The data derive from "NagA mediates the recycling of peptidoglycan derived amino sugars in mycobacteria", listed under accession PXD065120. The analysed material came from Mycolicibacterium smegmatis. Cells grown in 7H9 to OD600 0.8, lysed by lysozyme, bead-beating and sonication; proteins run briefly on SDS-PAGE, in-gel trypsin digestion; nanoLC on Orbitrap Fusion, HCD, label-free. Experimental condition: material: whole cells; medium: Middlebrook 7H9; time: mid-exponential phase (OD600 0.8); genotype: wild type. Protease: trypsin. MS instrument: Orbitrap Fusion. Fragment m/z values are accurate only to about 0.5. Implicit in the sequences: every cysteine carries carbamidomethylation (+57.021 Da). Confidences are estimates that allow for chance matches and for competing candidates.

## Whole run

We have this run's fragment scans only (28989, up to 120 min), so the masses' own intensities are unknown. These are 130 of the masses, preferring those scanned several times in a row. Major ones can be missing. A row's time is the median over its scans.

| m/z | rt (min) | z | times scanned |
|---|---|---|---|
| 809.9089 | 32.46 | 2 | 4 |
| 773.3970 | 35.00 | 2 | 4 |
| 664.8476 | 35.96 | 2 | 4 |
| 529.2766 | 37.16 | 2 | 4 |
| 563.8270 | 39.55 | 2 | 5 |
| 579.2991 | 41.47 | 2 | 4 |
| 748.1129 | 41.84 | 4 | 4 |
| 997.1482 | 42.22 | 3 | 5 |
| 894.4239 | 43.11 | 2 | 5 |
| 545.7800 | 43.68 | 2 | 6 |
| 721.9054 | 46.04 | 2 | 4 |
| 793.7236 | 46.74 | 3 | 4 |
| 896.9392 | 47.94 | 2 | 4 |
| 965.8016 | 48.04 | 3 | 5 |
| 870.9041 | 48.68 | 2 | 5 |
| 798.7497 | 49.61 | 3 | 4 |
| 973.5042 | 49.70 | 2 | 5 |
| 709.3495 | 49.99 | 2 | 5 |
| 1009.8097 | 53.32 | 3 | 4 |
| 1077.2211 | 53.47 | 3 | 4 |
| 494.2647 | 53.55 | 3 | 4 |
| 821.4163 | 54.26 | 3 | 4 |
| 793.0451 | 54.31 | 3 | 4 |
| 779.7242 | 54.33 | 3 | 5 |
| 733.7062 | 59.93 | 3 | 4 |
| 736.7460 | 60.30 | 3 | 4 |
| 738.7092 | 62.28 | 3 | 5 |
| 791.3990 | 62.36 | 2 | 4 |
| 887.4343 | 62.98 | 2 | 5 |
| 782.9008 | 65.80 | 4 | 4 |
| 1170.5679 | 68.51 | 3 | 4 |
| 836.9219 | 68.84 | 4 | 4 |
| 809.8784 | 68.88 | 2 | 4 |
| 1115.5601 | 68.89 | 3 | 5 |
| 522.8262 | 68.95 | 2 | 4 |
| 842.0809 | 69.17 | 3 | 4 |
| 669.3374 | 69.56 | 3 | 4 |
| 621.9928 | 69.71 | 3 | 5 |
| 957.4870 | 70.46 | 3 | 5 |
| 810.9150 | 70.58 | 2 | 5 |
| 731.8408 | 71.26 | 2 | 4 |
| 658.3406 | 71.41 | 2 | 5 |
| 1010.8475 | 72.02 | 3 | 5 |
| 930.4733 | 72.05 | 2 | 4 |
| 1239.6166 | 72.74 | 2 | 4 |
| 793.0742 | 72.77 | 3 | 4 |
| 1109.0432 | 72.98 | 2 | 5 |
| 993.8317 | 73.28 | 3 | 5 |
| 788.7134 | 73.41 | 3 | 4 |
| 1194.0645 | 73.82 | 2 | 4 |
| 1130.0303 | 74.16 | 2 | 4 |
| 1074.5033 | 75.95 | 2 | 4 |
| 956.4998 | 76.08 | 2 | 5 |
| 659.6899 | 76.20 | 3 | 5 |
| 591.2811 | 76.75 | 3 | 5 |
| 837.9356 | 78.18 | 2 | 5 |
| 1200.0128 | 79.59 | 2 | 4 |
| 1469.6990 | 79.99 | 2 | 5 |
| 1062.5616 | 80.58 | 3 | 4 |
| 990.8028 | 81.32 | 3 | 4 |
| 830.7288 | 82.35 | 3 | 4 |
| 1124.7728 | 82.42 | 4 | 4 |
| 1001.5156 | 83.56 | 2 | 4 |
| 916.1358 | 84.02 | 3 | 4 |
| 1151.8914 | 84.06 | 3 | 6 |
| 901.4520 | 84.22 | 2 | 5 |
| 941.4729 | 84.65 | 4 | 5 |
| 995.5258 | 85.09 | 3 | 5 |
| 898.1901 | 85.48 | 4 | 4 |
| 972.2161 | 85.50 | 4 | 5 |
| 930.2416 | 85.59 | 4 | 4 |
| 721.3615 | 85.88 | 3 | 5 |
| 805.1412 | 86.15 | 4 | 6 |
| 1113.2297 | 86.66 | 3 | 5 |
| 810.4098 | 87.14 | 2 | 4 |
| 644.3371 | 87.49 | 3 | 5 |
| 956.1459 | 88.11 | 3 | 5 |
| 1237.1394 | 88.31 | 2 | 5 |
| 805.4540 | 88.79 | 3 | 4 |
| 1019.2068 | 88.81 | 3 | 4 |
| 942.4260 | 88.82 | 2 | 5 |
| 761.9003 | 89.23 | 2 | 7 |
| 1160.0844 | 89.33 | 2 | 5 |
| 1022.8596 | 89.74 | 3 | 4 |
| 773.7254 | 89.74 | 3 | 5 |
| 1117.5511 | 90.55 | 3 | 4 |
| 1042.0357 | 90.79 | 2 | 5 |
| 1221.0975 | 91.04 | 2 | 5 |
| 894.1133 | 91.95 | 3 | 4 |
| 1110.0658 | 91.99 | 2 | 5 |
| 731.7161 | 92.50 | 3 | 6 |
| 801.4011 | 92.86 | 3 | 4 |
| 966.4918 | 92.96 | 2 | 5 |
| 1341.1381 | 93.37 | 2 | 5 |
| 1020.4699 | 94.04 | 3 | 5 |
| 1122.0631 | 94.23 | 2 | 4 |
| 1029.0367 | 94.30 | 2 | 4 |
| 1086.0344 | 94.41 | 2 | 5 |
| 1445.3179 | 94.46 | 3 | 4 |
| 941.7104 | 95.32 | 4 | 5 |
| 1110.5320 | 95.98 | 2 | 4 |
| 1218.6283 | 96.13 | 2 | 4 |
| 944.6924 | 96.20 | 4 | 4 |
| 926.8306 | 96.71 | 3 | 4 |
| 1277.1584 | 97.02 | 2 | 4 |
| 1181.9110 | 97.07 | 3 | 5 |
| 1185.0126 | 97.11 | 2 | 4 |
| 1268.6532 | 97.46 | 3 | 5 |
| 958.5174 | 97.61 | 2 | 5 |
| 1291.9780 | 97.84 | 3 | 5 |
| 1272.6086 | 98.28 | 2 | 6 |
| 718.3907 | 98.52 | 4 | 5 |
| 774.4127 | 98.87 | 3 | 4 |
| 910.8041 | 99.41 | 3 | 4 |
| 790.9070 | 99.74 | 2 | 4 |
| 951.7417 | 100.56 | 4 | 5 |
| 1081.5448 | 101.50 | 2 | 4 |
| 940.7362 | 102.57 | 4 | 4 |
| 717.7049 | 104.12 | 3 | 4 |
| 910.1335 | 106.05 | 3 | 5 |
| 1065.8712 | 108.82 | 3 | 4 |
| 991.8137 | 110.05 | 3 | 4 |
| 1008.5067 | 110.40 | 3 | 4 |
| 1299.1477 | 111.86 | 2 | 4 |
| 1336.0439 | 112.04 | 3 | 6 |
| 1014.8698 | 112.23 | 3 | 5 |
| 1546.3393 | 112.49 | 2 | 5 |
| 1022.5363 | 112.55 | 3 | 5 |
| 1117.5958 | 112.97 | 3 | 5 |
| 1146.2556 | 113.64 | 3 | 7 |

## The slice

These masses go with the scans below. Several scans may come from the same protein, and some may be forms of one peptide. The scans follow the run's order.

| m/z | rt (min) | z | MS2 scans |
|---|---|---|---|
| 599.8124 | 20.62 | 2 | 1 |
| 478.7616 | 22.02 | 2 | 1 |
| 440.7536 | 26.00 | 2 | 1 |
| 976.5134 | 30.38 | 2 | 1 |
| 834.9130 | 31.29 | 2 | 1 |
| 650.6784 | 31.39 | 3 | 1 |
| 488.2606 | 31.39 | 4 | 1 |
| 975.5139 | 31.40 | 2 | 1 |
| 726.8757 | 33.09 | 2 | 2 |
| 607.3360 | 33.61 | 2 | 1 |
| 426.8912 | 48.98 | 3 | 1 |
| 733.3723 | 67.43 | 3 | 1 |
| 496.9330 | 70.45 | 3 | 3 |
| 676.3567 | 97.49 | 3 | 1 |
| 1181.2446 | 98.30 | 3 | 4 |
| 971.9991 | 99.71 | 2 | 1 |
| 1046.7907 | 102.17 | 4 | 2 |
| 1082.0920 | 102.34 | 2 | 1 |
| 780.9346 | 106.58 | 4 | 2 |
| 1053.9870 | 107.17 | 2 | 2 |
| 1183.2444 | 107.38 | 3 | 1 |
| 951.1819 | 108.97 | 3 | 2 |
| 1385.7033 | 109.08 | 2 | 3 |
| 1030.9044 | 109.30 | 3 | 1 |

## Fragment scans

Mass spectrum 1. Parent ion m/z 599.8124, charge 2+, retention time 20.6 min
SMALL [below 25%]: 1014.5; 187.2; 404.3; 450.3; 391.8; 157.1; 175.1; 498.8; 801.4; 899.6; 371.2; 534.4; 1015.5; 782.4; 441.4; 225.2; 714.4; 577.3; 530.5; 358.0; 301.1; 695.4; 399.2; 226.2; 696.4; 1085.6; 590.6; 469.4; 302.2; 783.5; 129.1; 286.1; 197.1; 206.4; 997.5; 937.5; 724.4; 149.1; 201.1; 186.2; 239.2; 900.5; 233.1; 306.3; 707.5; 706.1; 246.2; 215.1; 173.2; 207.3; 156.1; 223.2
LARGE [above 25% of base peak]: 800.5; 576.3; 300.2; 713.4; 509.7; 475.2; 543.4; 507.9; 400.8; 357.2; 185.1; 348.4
Peptide: LADVSHTAGTAR
Estimated confidence: confident, 99%
Assigned peaks: 800.5 y8 | 576.3 y6 | 300.2 b3 | 713.4 y7 | 475.2 y5 | 543.4 y11 2+ | 507.9 y10 2+ | 400.8 y8 2+ | 357.2 y7 2+ | 185.1 b2 | 348.4 y7-H2O 2+ | 1014.5 y10 | 404.3 y4 | 450.3 y9 2+ | 391.8 y8-H2O 2+ | 157.1 a2 or y1-H2O | 175.1 y1 | 498.8 y10-H2O 2+ | 801.4 y8 iso1 | 899.6 y9 | 371.2 a4 | 534.4 y11-H2O 2+ | 1015.5 y10 iso1 | 782.4 y8-H2O | 441.4 y9-H2O 2+ | 714.4 y7 iso1 | 577.3 y6 iso1 | 695.4 y7-H2O | 399.2 b4 | 1085.6 y11 | 997.5 y10-NH3 | 724.4 b7 | 900.5 y9 iso1 | 246.2 y2

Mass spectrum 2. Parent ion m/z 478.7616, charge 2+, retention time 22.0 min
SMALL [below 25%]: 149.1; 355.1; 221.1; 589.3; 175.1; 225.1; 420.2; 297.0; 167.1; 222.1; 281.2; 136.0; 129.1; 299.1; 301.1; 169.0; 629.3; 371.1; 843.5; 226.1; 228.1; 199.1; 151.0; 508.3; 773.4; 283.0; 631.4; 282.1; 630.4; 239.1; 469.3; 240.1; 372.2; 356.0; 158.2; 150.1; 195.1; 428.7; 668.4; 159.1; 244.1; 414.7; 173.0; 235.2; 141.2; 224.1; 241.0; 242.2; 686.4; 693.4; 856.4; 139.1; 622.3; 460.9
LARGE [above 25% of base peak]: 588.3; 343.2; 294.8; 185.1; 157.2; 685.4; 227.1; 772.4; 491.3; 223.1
Peptide: LASPPAASSR
Estimated confidence: confident, 99%
Assigned peaks: 588.3 y6 | 343.2 y7 2+ | 294.8 y6 2+ | 185.1 b2 | 157.2 a2 | 685.4 y7 | 772.4 y8 | 491.3 y5 | 589.3 y6 iso1 | 175.1 y1 | 420.2 y4 | 167.1 b2-H2O | 843.5 y9 | 773.4 y8 iso1 | 668.4 y7-NH3 | 686.4 y7 iso1

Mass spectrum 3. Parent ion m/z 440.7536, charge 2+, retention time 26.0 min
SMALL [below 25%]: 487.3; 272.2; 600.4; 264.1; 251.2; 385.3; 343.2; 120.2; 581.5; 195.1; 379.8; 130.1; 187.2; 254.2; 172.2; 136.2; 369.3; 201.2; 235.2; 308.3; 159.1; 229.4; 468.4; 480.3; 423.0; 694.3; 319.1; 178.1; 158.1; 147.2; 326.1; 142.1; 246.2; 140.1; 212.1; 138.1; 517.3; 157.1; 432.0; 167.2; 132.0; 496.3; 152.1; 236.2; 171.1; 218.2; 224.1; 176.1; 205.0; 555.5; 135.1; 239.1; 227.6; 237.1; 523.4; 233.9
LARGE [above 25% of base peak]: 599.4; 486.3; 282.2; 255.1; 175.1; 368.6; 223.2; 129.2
Peptide: SGHLTLPR
Estimated confidence: confident, 99%
Assigned peaks: 599.4 y5 | 486.3 y4 | 282.2 b3 | 255.1 y2-NH3 | 175.1 y1 | 487.3 y4 iso1 | 272.2 y2 | 600.4 y5 iso1 | 264.1 b3-H2O | 385.3 y3 | 254.2 a3 or y2-H2O | 468.4 y4-H2O | 158.1 y1-NH3 | 157.1 y1-H2O | 496.3 b5

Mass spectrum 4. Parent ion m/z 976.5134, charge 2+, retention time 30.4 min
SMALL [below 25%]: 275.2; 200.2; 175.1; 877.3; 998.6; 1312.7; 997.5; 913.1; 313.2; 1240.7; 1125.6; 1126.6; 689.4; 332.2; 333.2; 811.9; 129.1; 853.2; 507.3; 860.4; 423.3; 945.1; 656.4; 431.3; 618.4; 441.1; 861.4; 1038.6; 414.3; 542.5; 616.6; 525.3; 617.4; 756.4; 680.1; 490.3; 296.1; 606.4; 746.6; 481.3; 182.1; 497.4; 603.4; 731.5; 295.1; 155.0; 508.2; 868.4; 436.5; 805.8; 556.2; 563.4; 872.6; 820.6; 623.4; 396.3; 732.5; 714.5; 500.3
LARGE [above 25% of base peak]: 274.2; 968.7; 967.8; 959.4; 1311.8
Peptide: QALQTVADKHEQITDVR
Estimated confidence: confident, 99%
Assigned peaks: 274.2 y2 | 967.8 p-H2O 2+ | 1311.8 y11 | 200.2 b2 | 175.1 y1 | 877.3 y15 2+ | 1312.7 y11 iso1 | 997.5 y8 | 313.2 b3 | 1240.7 y10 | 1125.6 y9 | 860.4 y7 | 423.3 b4-H2O | 656.4 y11 2+ | 441.1 b4 | 525.3 b5-NH3 | 756.4 y13 2+ | 490.3 y4 | 296.1 b3-NH3 | 182.1 b2-H2O | 603.4 y5 | 731.5 y6 | 295.1 b3-H2O | 563.4 y9 2+ | 820.6 y14 2+ | 623.4 b6-H2O | 714.5 y6-NH3

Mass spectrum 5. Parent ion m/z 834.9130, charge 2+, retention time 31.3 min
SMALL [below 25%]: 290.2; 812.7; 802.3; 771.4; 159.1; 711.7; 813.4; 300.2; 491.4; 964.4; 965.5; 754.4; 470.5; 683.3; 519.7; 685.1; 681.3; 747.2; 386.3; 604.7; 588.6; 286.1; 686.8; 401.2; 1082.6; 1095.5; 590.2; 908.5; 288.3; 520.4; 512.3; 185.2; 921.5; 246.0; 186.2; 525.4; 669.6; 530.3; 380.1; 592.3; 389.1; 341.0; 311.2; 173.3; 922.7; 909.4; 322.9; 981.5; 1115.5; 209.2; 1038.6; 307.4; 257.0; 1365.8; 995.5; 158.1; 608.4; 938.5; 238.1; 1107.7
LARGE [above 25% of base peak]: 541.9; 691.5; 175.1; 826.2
Peptide: TGEPSDTPLPVREDR
Estimated confidence: confident, 99%
Assigned peaks: 541.9 y9 2+ | 691.5 y12 2+ | 175.1 y1 | 826.2 p-H2O 2+ | 290.2 y2 | 771.4 y6 | 159.1 b2 | 491.4 y8 2+ | 964.4 y8-NH3 | 754.4 y6-NH3 | 401.2 y3-H2O | 1082.6 y9 | 288.3 b3 | 981.5 y8 | 995.5 b10 | 158.1 y1-NH3

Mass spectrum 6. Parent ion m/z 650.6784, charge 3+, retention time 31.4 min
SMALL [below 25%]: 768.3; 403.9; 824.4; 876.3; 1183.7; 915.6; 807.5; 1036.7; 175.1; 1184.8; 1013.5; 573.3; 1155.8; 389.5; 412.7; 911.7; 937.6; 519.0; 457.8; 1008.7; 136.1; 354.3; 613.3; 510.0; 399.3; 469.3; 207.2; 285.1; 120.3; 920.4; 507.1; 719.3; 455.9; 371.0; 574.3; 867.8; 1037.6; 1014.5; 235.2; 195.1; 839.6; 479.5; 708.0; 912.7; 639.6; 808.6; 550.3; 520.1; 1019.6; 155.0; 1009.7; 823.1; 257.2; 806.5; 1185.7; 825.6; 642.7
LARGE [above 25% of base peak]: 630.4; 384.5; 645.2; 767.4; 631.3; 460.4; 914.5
Peptide: QATGRPNVIVFHGGFHGR
Estimated confidence: confident, 99%
Assigned peaks: 630.4 y6 | 384.5 y7 2+ | 767.4 y7 | 631.3 y6 iso1 | 460.4 b9-H2O 2+ or b13 3+ | 914.5 y8 | 768.3 y7 iso1 | 824.4 b8 | 876.3 y16 2+ | 1183.7 b11 | 807.5 b8-NH3 | 1036.7 b10 | 175.1 y1 | 1184.8 b11 iso1 | 1013.5 y9 | 573.3 y5 | 412.7 b8 2+ | 911.7 y17 2+ | 937.6 b9 | 519.0 b10 2+ | 457.8 y8 2+ | 613.3 y6-NH3 or y11 2+ | 510.0 b10-H2O 2+ | 469.3 b9 2+ | 1037.6 b10 iso1 | 1014.5 y9 iso1 | 808.6 b8-NH3 iso1 | 806.5 b8-H2O | 825.6 y15 2+

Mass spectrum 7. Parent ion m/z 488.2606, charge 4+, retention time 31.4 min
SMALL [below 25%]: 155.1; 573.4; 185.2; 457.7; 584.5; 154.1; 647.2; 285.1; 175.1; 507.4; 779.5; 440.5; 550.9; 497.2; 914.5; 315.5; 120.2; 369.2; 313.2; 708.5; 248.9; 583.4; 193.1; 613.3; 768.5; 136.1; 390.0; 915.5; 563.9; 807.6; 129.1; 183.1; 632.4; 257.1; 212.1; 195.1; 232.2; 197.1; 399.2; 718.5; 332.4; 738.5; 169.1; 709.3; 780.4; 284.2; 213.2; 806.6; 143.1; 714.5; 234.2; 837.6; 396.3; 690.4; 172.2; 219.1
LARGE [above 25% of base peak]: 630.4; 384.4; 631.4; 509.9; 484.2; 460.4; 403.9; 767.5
The same neutral mass as scan 6, at another charge and at about the same time. Recurring here: that scan's y1, y5, y6, y7, y7 2+ and y8.
Peptide: QATGRPNVIVFHGGFHGR
Estimated confidence: confident, 99%
Assigned peaks: 630.4 y6 | 384.4 y7 2+ | 631.4 y6 iso1 | 509.9 b10-H2O 2+ | 484.2 p-H2O 4+ | 460.4 b13 3+ or b9-H2O 2+ | 767.5 y7 | 573.4 y5 | 185.2 y3 2+ | 175.1 y1 | 507.4 y9 2+ | 914.5 y8 | 120.2 imm(F) | 369.2 y3 | 708.5 b7-NH3 | 583.4 a6 or b11-H2O 2+ | 613.3 y6-NH3 or y11 2+ | 768.5 y7 iso1 | 915.5 y8 iso1 | 563.9 y10 2+ | 183.1 b2-NH3 | 232.2 y2 | 284.2 b3-NH3 | 172.2 a2

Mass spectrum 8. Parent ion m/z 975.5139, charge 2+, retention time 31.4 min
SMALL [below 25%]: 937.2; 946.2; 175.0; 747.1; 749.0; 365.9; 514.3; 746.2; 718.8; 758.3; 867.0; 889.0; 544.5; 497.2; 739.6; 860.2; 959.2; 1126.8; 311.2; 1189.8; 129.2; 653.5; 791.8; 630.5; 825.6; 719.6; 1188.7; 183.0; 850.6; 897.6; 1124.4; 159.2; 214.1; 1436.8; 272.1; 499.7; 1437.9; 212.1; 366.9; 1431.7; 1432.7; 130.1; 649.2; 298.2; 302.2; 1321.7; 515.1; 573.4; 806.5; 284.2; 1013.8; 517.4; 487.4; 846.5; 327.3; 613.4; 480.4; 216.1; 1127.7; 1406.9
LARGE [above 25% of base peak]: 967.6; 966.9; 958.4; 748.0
The same neutral mass as scan 7, in a different charge state and at about the same time. Recurring here: scan 7's y1, y5 and y6.
Peptide: QATGRPNVIVFHGGFHGR
Estimated confidence: confident, 99%
Assigned peaks: 966.9 p-H2O 2+ | 175.0 y1 | 514.3 b5 | 718.8 y13 2+ | 867.0 y16-H2O 2+ | 497.2 b5-NH3 | 860.2 b16 2+ | 1126.8 y10 | 630.5 y6 | 825.6 y15 2+ | 183.0 b2-NH3 | 214.1 y2-H2O | 1436.8 y13 | 1437.9 y13 iso1 | 1321.7 y12-H2O | 573.4 y5 | 806.5 b8-H2O | 284.2 b3-NH3 | 1127.7 y10 iso1

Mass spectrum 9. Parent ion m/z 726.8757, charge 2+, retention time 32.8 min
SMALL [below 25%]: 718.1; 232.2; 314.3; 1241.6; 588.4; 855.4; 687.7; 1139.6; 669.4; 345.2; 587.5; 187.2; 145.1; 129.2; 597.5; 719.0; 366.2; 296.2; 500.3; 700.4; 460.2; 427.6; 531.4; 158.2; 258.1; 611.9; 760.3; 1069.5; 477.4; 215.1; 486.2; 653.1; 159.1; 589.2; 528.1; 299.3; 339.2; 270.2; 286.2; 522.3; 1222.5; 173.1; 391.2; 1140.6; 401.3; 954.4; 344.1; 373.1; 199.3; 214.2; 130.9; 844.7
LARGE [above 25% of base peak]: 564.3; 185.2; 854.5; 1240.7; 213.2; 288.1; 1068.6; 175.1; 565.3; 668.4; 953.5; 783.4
Peptide: VITADVADAHDVAR
Estimated confidence: confident, 99%
Assigned peaks: 185.2 a2 | 854.5 y8 | 1240.7 y12 | 213.2 b2 | 1068.6 y10 | 175.1 y1 | 668.4 y6 | 953.5 y9 | 783.4 y7 | 718.1 p-H2O 2+ | 314.3 b3 | 1241.6 y12 iso1 | 855.4 y8 iso1 | 1139.6 y11 | 669.4 y6 iso1 | 345.2 y3 | 296.2 b3-H2O | 500.3 b5 | 460.2 y4 | 158.2 y1-NH3 | 1069.5 y10 iso1 | 477.4 y9 2+ | 1140.6 y11 iso1 | 954.4 y9 iso1

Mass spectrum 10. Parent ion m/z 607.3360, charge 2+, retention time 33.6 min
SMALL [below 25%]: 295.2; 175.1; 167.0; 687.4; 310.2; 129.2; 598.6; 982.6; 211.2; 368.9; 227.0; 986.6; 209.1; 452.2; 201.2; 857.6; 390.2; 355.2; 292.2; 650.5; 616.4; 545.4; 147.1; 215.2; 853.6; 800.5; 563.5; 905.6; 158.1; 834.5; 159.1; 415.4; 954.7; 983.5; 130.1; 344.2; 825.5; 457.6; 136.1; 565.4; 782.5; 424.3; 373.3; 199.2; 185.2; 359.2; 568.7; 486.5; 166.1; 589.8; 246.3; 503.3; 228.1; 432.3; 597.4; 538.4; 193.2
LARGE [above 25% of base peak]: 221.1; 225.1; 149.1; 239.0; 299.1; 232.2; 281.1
Peptide: AREGLAALAEGR
Estimated confidence: confident, 99%
Assigned peaks: 232.2 y2 | 175.1 y1 | 687.4 y7 | 598.6 p-H2O 2+ | 982.6 b10 | 211.2 b2-NH3 | 986.6 y10 | 857.6 y9 | 616.4 y6 | 545.4 y5 | 215.2 y2-NH3 | 853.6 b9 | 800.5 y8 | 158.1 y1-NH3 | 983.5 b10 iso1 | 825.5 a9 | 228.1 b2 | 432.3 y4

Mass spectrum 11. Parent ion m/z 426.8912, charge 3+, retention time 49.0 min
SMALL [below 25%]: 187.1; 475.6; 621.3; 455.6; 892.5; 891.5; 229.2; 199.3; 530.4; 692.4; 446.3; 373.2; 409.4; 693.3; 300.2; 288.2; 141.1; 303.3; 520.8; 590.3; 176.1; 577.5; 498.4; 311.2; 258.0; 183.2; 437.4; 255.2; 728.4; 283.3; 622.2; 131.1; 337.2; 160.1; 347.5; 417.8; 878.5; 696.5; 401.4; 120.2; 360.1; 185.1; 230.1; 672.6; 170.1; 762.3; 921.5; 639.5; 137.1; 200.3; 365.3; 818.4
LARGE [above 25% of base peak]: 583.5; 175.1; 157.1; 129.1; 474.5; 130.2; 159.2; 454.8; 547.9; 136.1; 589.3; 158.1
Peptide: LAGEYRDWLR
Estimated confidence: confident, 99%
Assigned peaks: 583.5 y9 2+ | 175.1 y1 | 157.1 a2 or y1-H2O | 474.5 y3 | 159.2 imm(W) | 454.8 y6 2+ | 547.9 y8 2+ | 136.1 imm(Y) | 589.3 y4 | 373.2 y5 2+ | 288.2 y2 | 590.3 y4 iso1 | 185.1 b2

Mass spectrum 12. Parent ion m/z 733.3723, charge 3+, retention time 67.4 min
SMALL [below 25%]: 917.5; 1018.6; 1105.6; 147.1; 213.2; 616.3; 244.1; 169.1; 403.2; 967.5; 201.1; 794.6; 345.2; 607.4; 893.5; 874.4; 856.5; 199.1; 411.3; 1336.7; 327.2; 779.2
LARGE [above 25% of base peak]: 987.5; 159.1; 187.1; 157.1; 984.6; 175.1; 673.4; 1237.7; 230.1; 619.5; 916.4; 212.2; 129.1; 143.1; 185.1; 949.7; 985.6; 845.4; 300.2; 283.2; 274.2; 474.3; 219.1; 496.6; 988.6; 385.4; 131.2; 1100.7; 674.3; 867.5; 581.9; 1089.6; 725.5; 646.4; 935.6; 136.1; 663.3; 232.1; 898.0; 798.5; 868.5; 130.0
Peptide: AASAGELYVVHIAAGDGAAAPMR
Estimated confidence: confident, 99%
Assigned peaks: 987.5 y11 | 157.1 y1-H2O | 175.1 y1 | 673.4 y7 | 1237.7 y13 | 230.1 b3 | 619.5 y13 2+ | 916.4 y10 | 212.2 b3-H2O | 143.1 b2 | 949.7 y19 2+ | 845.4 y9 | 283.2 b4-H2O | 474.3 y4 | 988.6 y11 iso1 | 1100.7 y12 | 136.1 imm(Y) | 917.5 y10 iso1 | 616.3 y6 | 403.2 y3 | 856.5 y17 2+ | 1336.7 y14

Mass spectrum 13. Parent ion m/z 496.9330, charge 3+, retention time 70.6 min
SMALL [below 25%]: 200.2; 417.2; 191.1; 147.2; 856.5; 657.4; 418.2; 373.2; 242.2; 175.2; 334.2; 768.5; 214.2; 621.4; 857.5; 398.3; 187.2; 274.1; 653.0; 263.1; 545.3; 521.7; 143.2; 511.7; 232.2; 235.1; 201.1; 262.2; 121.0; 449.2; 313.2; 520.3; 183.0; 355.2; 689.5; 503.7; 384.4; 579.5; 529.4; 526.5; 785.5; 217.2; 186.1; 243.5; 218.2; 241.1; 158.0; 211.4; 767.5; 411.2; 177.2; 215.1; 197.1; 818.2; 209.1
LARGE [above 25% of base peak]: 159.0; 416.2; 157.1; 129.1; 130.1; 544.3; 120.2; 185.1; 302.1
Peptide: LAFDWAQLKPGDK
Estimated confidence: confident, 99%
Assigned peaks: 159.0 imm(W) | 416.2 y4 | 157.1 a2 | 129.1 y1-H2O | 544.3 y5 | 120.2 imm(F) | 185.1 b2 | 417.2 y4 iso1 | 147.2 y1 | 856.5 y8 | 657.4 y6 | 768.5 y7-NH3 | 857.5 y8 iso1 | 398.3 y4-H2O | 653.0 y11 2+ | 545.3 y5 iso1 | 521.7 y9 2+ | 262.2 y2 | 579.5 y10 2+ | 785.5 y7 | 767.5 y7-H2O

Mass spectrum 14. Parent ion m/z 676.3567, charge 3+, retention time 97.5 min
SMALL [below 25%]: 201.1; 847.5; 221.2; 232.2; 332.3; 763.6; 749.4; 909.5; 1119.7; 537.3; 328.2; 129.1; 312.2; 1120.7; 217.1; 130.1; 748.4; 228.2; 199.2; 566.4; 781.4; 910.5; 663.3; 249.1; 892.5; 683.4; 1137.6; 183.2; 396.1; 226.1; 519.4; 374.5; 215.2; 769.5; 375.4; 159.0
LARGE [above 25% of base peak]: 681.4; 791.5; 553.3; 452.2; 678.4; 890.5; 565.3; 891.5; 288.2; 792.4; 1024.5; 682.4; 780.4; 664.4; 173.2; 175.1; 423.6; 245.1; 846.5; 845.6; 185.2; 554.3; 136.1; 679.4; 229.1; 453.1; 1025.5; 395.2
Peptide: ADAHGILLVLDEVQTGYGR
Estimated confidence: confident, 99%
Assigned peaks: 681.4 y6 | 791.5 b8 | 553.3 y5 | 452.2 b5 or y4 | 678.4 b7 | 890.5 b9 | 565.3 b6 | 792.4 b8 iso1 | 1024.5 y9 | 682.4 y6 iso1 | 780.4 y7 | 175.1 y1 | 554.3 y5 iso1 | 136.1 imm(Y) | 679.4 b7 iso1 | 1025.5 y9 iso1 | 395.2 b4 or y3 | 232.2 y2 | 909.5 y8 | 537.3 a6 | 566.4 b6 iso1 | 781.4 y7 iso1 | 663.3 y6-H2O | 1137.6 y10 | 159.0 a2

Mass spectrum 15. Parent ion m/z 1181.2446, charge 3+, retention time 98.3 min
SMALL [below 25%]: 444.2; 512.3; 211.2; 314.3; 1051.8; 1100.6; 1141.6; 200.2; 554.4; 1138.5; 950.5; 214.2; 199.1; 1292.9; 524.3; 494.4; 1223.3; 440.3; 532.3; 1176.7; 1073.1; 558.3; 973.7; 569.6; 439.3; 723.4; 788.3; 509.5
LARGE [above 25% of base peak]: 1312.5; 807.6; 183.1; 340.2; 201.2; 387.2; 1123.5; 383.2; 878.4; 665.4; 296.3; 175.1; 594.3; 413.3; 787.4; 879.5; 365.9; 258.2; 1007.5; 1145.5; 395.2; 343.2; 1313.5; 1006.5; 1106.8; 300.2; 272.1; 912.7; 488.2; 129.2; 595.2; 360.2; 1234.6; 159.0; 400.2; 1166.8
Peptide: AGLSGADVDYLEAHGTGTPLGDPIEVQAAAAAYGAGR
Estimated confidence: fairly confident, 90%
Assigned peaks: 878.4 y10 | 665.4 y7 | 175.1 y1 | 594.3 y6 | 343.2 y4-NH3 | 1006.5 y11 | 129.2 b2 | 360.2 y4 | 1234.6 y13 | 214.2 a3 or y2-H2O | 439.3 b6-H2O

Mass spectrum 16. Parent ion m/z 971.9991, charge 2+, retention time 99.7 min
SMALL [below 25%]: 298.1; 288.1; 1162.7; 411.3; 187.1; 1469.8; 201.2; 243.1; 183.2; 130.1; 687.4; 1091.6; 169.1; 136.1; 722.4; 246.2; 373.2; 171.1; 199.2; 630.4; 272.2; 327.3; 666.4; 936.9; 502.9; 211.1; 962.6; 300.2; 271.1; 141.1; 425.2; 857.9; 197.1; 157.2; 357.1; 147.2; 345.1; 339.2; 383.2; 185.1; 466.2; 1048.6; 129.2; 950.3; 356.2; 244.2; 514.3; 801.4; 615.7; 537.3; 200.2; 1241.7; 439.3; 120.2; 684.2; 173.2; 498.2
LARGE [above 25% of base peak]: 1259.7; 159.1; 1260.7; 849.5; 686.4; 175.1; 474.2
Peptide: GEWTPLPAEIYPITEAR
Estimated confidence: confident, 99%
Assigned peaks: 1259.7 y11 | 1260.7 y11 iso1 | 849.5 y7 | 686.4 y6 | 175.1 y1 | 474.2 b4 | 1162.7 y10 | 187.1 b2 | 1469.8 y13 | 687.4 y6 iso1 | 1091.6 y9 | 169.1 b2-H2O | 136.1 imm(Y) | 246.2 y2 | 373.2 b3 | 630.4 y11 2+ | 666.4 b6-H2O | 962.6 y8 | 157.2 y1-H2O | 1241.7 y11-H2O | 684.2 b6

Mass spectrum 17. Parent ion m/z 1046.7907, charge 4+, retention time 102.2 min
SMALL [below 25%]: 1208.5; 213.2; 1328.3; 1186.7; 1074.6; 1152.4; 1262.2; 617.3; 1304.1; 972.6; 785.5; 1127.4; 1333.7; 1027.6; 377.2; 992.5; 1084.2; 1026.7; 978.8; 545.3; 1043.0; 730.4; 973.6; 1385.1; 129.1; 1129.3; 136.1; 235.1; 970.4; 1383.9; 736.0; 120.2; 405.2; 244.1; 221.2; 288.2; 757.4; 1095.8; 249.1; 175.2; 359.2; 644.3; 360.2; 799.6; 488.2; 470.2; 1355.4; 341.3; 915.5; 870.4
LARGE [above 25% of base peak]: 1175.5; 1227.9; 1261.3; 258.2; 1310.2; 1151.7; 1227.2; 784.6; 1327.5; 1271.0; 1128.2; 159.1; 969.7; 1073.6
Peptide: TGVFTGVAANEYAHLLSAESIDKIEPHFITGNALNAISGR
Estimated confidence: confident, 99%
Assigned peaks: 258.2 b3 | 1151.7 y32 3+ | 1227.2 y23 2+ | 784.6 y15 2+ | 1327.5 y25 2+ | 1271.0 y24 2+ | 159.1 b2 | 969.7 y18 2+ | 1073.6 y11 | 1186.7 y12 | 1074.6 y11 iso1 | 617.3 y6 | 972.6 y10 | 1127.4 y21 2+ | 1333.7 y13 | 377.2 a4 | 992.5 y28 3+ | 545.3 b6-H2O | 730.4 y7 | 973.6 y10 iso1 | 136.1 imm(Y) | 1383.9 y26 2+ | 736.0 y14 2+ | 120.2 imm(F) | 405.2 b4 | 175.2 y1 | 644.3 b7-H2O | 488.2 b5-H2O | 915.5 y9

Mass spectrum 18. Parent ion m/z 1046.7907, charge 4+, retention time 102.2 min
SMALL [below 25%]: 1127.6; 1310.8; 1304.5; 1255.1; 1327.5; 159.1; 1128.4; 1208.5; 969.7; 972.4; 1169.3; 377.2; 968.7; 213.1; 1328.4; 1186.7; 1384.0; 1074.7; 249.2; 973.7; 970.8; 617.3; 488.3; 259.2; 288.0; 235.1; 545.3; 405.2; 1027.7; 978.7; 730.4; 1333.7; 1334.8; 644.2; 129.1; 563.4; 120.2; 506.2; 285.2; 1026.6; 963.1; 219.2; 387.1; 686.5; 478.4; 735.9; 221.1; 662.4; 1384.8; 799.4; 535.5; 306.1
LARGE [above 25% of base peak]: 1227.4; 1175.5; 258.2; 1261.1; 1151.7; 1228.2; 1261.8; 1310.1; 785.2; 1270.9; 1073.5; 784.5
The same precursor as scan 17 and at about the same time. The peaks in common include scan 17's y13, y14 2+, y18 2+, y23 2+, y24 2+, y25 2+, y26 2+ and y32 3+.
Peptide: TGVFTGVAANEYAHLLSAESIDKIEPHFITGNALNAISGR
Estimated confidence: confident, 99%
Assigned peaks: 1227.4 y23 2+ | 258.2 b3 | 1261.1 y36 3+ | 1151.7 y32 3+ | 1228.2 b35 3+ | 1261.8 y24-H2O 2+ | 1310.1 y37 3+ | 1270.9 y24 2+ | 1073.5 y11 | 784.5 y15 2+ or y8-NH3 | 1127.6 y21 2+ or y31 3+ | 1327.5 y25 2+ | 159.1 b2 | 969.7 y18 2+ | 972.4 y10 | 377.2 a4 | 968.7 y27 3+ | 1186.7 y12 | 1384.0 y26 2+ | 1074.7 y11 iso1 | 617.3 y6 | 488.3 b5-H2O | 545.3 b6-H2O | 405.2 b4 | 730.4 y7 | 1333.7 y13 | 1334.8 y13 iso1 | 563.4 b6 | 120.2 imm(F) | 506.2 b5 | 387.1 b4-H2O | 735.9 y14 2+ | 662.4 b7

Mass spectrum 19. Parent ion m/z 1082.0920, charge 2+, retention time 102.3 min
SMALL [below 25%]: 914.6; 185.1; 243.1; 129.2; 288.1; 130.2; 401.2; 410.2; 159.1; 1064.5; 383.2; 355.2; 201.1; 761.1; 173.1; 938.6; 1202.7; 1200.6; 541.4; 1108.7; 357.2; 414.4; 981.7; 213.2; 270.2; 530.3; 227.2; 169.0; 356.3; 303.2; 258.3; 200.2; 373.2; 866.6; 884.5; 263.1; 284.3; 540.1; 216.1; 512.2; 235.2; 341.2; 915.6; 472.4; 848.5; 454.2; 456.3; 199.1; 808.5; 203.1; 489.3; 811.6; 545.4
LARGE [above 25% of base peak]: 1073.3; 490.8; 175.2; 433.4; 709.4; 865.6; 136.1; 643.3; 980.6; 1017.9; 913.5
Peptide: ESAIELLGALADDRPAPGLVR
Estimated confidence: confident, 99%
Assigned peaks: 1073.3 p-H2O 2+ | 175.2 y1 | 709.4 y7 | 865.6 y8 | 643.3 b6 | 980.6 y9 | 1017.9 y20 2+ | 288.1 b3 | 401.2 b4 | 383.2 b4-H2O | 761.1 y15 2+ | 938.6 y18 2+ | 541.4 y5 | 981.7 y9 iso1 | 270.2 b3-H2O | 530.3 b5 | 373.2 a4 | 866.6 y8 iso1 | 884.5 b9 | 512.2 b5-H2O | 848.5 y8-NH3 | 199.1 b2-H2O

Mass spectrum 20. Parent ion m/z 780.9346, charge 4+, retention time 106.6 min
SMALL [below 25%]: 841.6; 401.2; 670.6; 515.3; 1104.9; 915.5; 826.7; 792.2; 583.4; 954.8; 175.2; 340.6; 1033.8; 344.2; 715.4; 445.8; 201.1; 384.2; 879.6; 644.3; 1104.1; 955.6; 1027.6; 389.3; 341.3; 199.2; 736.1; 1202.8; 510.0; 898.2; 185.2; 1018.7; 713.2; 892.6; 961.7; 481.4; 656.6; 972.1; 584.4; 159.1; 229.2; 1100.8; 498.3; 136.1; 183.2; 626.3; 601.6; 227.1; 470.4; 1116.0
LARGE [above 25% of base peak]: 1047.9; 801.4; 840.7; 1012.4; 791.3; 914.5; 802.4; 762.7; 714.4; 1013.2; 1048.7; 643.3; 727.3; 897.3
Peptide: IRAELPPLAGIAHLAGVLDDALLSAQNPER
Estimated confidence: confident, 99%
Assigned peaks: 1047.9 b21 2+ | 801.4 y7 | 840.7 b17 2+ | 1012.4 b20 2+ | 791.3 b16 2+ | 914.5 y8 | 802.4 y7 iso1 | 762.7 b15 2+ | 714.4 y6 | 643.3 y5 | 897.3 b18 2+ | 401.2 y3 | 670.6 b13 2+ | 515.3 y4 | 915.5 y8 iso1 | 583.4 b5 | 954.8 b19 2+ | 175.2 y1 | 715.4 y6 iso1 | 445.8 b8 2+ | 201.1 y3 2+ | 384.2 y3-NH3 | 644.3 y5 iso1 | 1104.1 b22 2+ | 1027.6 y9 | 389.3 b7 2+ | 341.3 b3 | 1202.8 b12 | 510.0 b10 2+ | 1018.7 b10 | 961.7 b9 | 481.4 b9 2+ | 584.4 b5 iso1 | 498.3 y4-NH3 | 626.3 y5-NH3 | 470.4 b4 | 1116.0 y22 2+

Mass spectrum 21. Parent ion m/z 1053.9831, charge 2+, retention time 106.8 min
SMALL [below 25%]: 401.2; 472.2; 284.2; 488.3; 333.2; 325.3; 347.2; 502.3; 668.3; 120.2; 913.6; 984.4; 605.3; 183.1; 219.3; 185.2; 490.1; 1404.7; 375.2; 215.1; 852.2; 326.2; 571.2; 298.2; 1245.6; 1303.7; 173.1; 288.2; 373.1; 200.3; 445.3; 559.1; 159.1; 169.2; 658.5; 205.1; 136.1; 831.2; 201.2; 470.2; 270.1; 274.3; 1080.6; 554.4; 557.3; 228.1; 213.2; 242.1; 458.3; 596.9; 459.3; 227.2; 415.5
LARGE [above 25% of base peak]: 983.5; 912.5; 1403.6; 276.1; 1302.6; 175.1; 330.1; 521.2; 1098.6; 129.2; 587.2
Peptide: AGFVDDVTGFDAPFFGMSAR
Estimated confidence: confident, 99%
Assigned peaks: 983.5 y9 | 912.5 y8 | 1403.6 y13 | 276.1 b3 | 1302.6 y12 | 175.1 y1 | 521.2 y5 | 1098.6 y10 | 129.2 b2 | 587.2 b6-H2O | 472.2 b5-H2O | 333.2 y3 | 347.2 a4 | 668.3 y6 | 120.2 imm(F) | 913.6 y8 iso1 | 984.4 y9 iso1 | 605.3 b6 | 490.1 b5 | 1404.7 y13 iso1 | 375.2 b4 | 1245.6 y11 | 1303.7 y12 iso1 | 228.1 y2-H2O

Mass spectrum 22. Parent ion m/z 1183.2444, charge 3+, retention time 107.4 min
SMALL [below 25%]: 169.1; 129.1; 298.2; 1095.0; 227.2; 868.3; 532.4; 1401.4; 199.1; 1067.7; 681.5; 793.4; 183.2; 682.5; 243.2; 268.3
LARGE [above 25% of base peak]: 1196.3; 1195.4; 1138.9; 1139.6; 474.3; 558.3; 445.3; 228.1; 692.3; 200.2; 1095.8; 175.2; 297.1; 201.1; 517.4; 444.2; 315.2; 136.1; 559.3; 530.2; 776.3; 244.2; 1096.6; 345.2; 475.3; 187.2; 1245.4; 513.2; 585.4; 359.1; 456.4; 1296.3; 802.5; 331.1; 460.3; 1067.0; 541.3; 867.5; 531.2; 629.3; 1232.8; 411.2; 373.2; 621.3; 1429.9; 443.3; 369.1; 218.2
Peptide: VSVGAYNGPNTVLSGPGEDLEEIVERFEDEGIR
Estimated confidence: fairly confident, 90%
Assigned peaks: 1195.4 y21 2+ | 1138.9 y20 2+ | 474.3 y4 | 175.2 y1 | 136.1 imm(Y) | 345.2 y3 | 475.3 y4 iso1 | 187.2 b2 | 456.4 y4-H2O | 1067.0 y18 2+ | 867.5 y14 2+ | 169.1 b2-H2O | 1095.0 y19 2+ | 268.3 b3-H2O

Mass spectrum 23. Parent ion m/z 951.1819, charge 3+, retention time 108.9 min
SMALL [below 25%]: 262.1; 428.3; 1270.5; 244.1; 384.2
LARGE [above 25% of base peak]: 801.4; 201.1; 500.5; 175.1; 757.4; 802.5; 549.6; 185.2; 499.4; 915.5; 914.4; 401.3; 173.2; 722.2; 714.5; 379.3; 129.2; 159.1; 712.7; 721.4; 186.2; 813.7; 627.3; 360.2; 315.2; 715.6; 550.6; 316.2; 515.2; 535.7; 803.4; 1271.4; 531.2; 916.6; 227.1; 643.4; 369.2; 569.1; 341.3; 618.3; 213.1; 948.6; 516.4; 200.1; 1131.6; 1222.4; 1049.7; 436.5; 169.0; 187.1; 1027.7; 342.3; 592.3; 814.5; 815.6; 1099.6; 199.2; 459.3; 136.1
Compared with scan 20, the neutral mass is about 269.19 Da lighter. Recurring here: scan 20's y1, y3, y4, y5, y6, y7, y8 and y9. Moved by the same mass: scan 20's b4 to 201.1 (b2 here).
Peptide: AELPPLAGIAHLAGVLDDALLSAQNPER
Estimated confidence: fairly confident, 90%
Assigned peaks: 801.4 y7 | 201.1 b2 | 175.1 y1 | 802.5 y7 iso1 | 915.5 b10-H2O | 914.4 y8 | 401.3 y3 | 173.2 a2 | 714.5 y6 | 515.2 y4 | 916.6 b10-H2O iso1 | 643.4 y5 | 1027.7 y9 | 592.3 b12 2+ | 384.2 y3-NH3

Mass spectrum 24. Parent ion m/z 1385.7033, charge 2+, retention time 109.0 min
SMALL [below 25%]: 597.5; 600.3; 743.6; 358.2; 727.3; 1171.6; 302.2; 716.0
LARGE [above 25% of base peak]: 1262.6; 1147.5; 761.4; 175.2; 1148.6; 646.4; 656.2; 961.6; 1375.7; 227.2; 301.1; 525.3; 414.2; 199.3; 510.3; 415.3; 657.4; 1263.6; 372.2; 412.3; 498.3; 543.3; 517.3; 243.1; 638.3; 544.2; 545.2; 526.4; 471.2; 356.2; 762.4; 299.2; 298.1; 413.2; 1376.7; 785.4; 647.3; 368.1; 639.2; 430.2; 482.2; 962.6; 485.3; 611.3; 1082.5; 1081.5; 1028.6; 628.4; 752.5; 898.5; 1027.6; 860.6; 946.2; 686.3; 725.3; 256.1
Peptide: LLEDGQIEELAALIDGETVDEQTLR
Estimated confidence: confident, 99%
Assigned peaks: 1262.6 y11 | 1147.5 y10 | 761.4 y6 | 175.2 y1 | 1148.6 y10 iso1 | 646.4 y5 | 656.2 b6 | 961.6 y8 | 1375.7 y12 | 227.2 b2 | 199.3 a2 | 510.3 b5-H2O | 1263.6 y11 iso1 | 517.3 y4 | 638.3 b6-H2O | 471.2 b4 | 356.2 b3 | 762.4 y6 iso1 | 647.3 y5 iso1 | 962.6 y8 iso1 | 628.4 a6 or y5-H2O | 752.5 b7-NH3 | 898.5 b8 | 1027.6 b9 | 860.6 y7

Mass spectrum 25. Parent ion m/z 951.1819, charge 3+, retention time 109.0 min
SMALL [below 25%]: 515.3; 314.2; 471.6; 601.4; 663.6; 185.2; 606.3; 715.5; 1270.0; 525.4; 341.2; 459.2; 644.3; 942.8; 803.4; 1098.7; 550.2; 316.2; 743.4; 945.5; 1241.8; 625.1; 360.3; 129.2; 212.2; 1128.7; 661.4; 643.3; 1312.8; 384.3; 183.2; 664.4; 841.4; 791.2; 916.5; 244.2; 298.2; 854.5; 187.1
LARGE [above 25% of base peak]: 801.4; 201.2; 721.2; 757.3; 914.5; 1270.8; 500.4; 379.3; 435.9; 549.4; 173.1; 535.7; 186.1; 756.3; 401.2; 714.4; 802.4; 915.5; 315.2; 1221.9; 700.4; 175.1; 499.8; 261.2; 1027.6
Same precursor as scan 23 and at about the same time. Recurring here: that scan's y1, y3, y4, y5, y6, y7, y8 and y9.
Peptide: AELPPLAGIAHLAGVLDDALLSAQNPER
Estimated confidence: confident, 99%
Assigned peaks: 801.4 y7 | 201.2 b2 | 914.5 y8 | 173.1 a2 | 401.2 y3 | 714.4 y6 | 802.4 y7 iso1 | 915.5 y8 iso1 | 175.1 y1 | 1027.6 y9 | 515.3 y4 | 314.2 b3 | 1270.0 y25 2+ | 1098.7 y10 | 945.5 p-H2O 3+ | 643.3 y5 | 384.3 y3-NH3

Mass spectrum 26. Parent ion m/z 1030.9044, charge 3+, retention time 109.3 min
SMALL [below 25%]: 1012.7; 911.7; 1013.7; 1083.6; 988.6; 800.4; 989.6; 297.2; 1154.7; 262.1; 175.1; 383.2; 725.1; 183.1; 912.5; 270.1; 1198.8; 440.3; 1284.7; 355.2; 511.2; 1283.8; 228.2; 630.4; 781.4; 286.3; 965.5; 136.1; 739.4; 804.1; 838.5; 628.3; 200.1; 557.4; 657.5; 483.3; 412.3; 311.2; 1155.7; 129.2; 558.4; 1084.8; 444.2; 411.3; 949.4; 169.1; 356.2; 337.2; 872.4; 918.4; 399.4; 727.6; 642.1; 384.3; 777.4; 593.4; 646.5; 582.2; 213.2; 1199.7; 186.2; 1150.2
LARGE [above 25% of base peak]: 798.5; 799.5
Peptide: FNVPAQFLAPIPDGIGAVEAATIPAAALTVR
Estimated confidence: fairly confident, 90%
Assigned peaks: 798.5 y8 | 799.5 y8 iso1 | 1012.7 y10 | 911.7 y9 | 1083.6 y11 | 988.6 b9 | 1154.7 y12 | 262.1 b2 | 175.1 y1 | 912.5 y9 iso1 | 1198.8 b11 | 440.3 b4-H2O | 511.2 b5-H2O | 1283.8 y13 | 630.4 y6 | 657.5 b6 | 1155.7 y12 iso1 | 1084.8 y11 iso1 | 727.6 y15 2+ | 1199.7 b11 iso1

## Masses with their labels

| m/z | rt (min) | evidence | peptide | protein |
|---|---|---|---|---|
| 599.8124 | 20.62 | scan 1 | LADVSHTAGTAR | pks |
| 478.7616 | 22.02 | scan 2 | LASPPAASSR | pks |
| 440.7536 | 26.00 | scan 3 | SGHLTLPR | pks |
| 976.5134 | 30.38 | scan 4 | QALQTVADKHEQITDVR | (S)-3-amino-2-methylpropionate transaminase (I7FBL3) |
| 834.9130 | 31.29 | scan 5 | TGEPSDTPLPVREDR | pks |
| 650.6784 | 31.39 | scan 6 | QATGRPNVIVFHGGFHGR | (S)-3-amino-2-methylpropionate transaminase (I7FBL3) |
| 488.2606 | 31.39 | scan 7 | QATGRPNVIVFHGGFHGR | (S)-3-amino-2-methylpropionate transaminase (I7FBL3) |
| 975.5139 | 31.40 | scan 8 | QATGRPNVIVFHGGFHGR | (S)-3-amino-2-methylpropionate transaminase (I7FBL3) |
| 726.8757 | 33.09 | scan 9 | VITADVADAHDVAR | pks |
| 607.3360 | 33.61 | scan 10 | AREGLAALAEGR | pks |
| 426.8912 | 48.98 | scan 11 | LAGEYRDWLR | pks |
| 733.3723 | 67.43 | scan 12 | AASAGELYVVHIAAGDGAAAPMR | pks |
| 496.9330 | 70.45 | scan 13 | LAFDWAQLKPGDK | pks |
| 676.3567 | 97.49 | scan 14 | ADAHGILLVLDEVQTGYGR | (S)-3-amino-2-methylpropionate transaminase (I7FBL3) |
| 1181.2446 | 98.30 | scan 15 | AGLSGADVDYLEAHGTGTPLGDPIEVQAAAAAYGAGR | pks |
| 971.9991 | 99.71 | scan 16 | GEWTPLPAEIYPITEAR | pks |
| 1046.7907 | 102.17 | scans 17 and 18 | TGVFTGVAANEYAHLLSAESIDKIEPHFITGNALNAISGR | pks |
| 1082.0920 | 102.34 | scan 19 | ESAIELLGALADDRPAPGLVR | pks |
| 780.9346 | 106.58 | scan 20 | IRAELPPLAGIAHLAGVLDDALLSAQNPER | pks |
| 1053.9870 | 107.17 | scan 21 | AGFVDDVTGFDAPFFGMSAR | pks |
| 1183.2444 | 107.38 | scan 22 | VSVGAYNGPNTVLSGPGEDLEEIVERFEDEGIR | pks |
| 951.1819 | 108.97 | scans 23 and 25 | AELPPLAGIAHLAGVLDDALLSAQNPER | pks |
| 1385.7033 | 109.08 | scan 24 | LLEDGQIEELAALIDGETVDEQTLR | pks |
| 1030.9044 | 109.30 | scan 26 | FNVPAQFLAPIPDGIGAVEAATIPAAALTVR | pks |

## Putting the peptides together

- Scans 1, 2, 3, 5, 9, 10, 11, 12, 13, 15, 16, 17, 18, 19, 20, 21, 22, 23, 24, 25 and 26: 19 peptides of Polyketide synthase (pks, Q3L885). These scans cover residues 72-91, 472-481, 488-499, 514-534, 922-946, 1034-1056, 1169-1183, 1239-1252, 1674-1713, 1853-1889, 2071-2082, 2250-2282, 2959-2966, 3062-3105, 3250-3266, 3369-3398 and 3584-3593 of its 3652 residues.
- Scans 4, 6, 7, 8 and 14: 3 peptides of (S)-3-amino-2-methylpropionate transaminase (MSMEI_2427, I7FBL3). These scans cover residues 112-129, 222-240 and 326-342 of its 417 residues.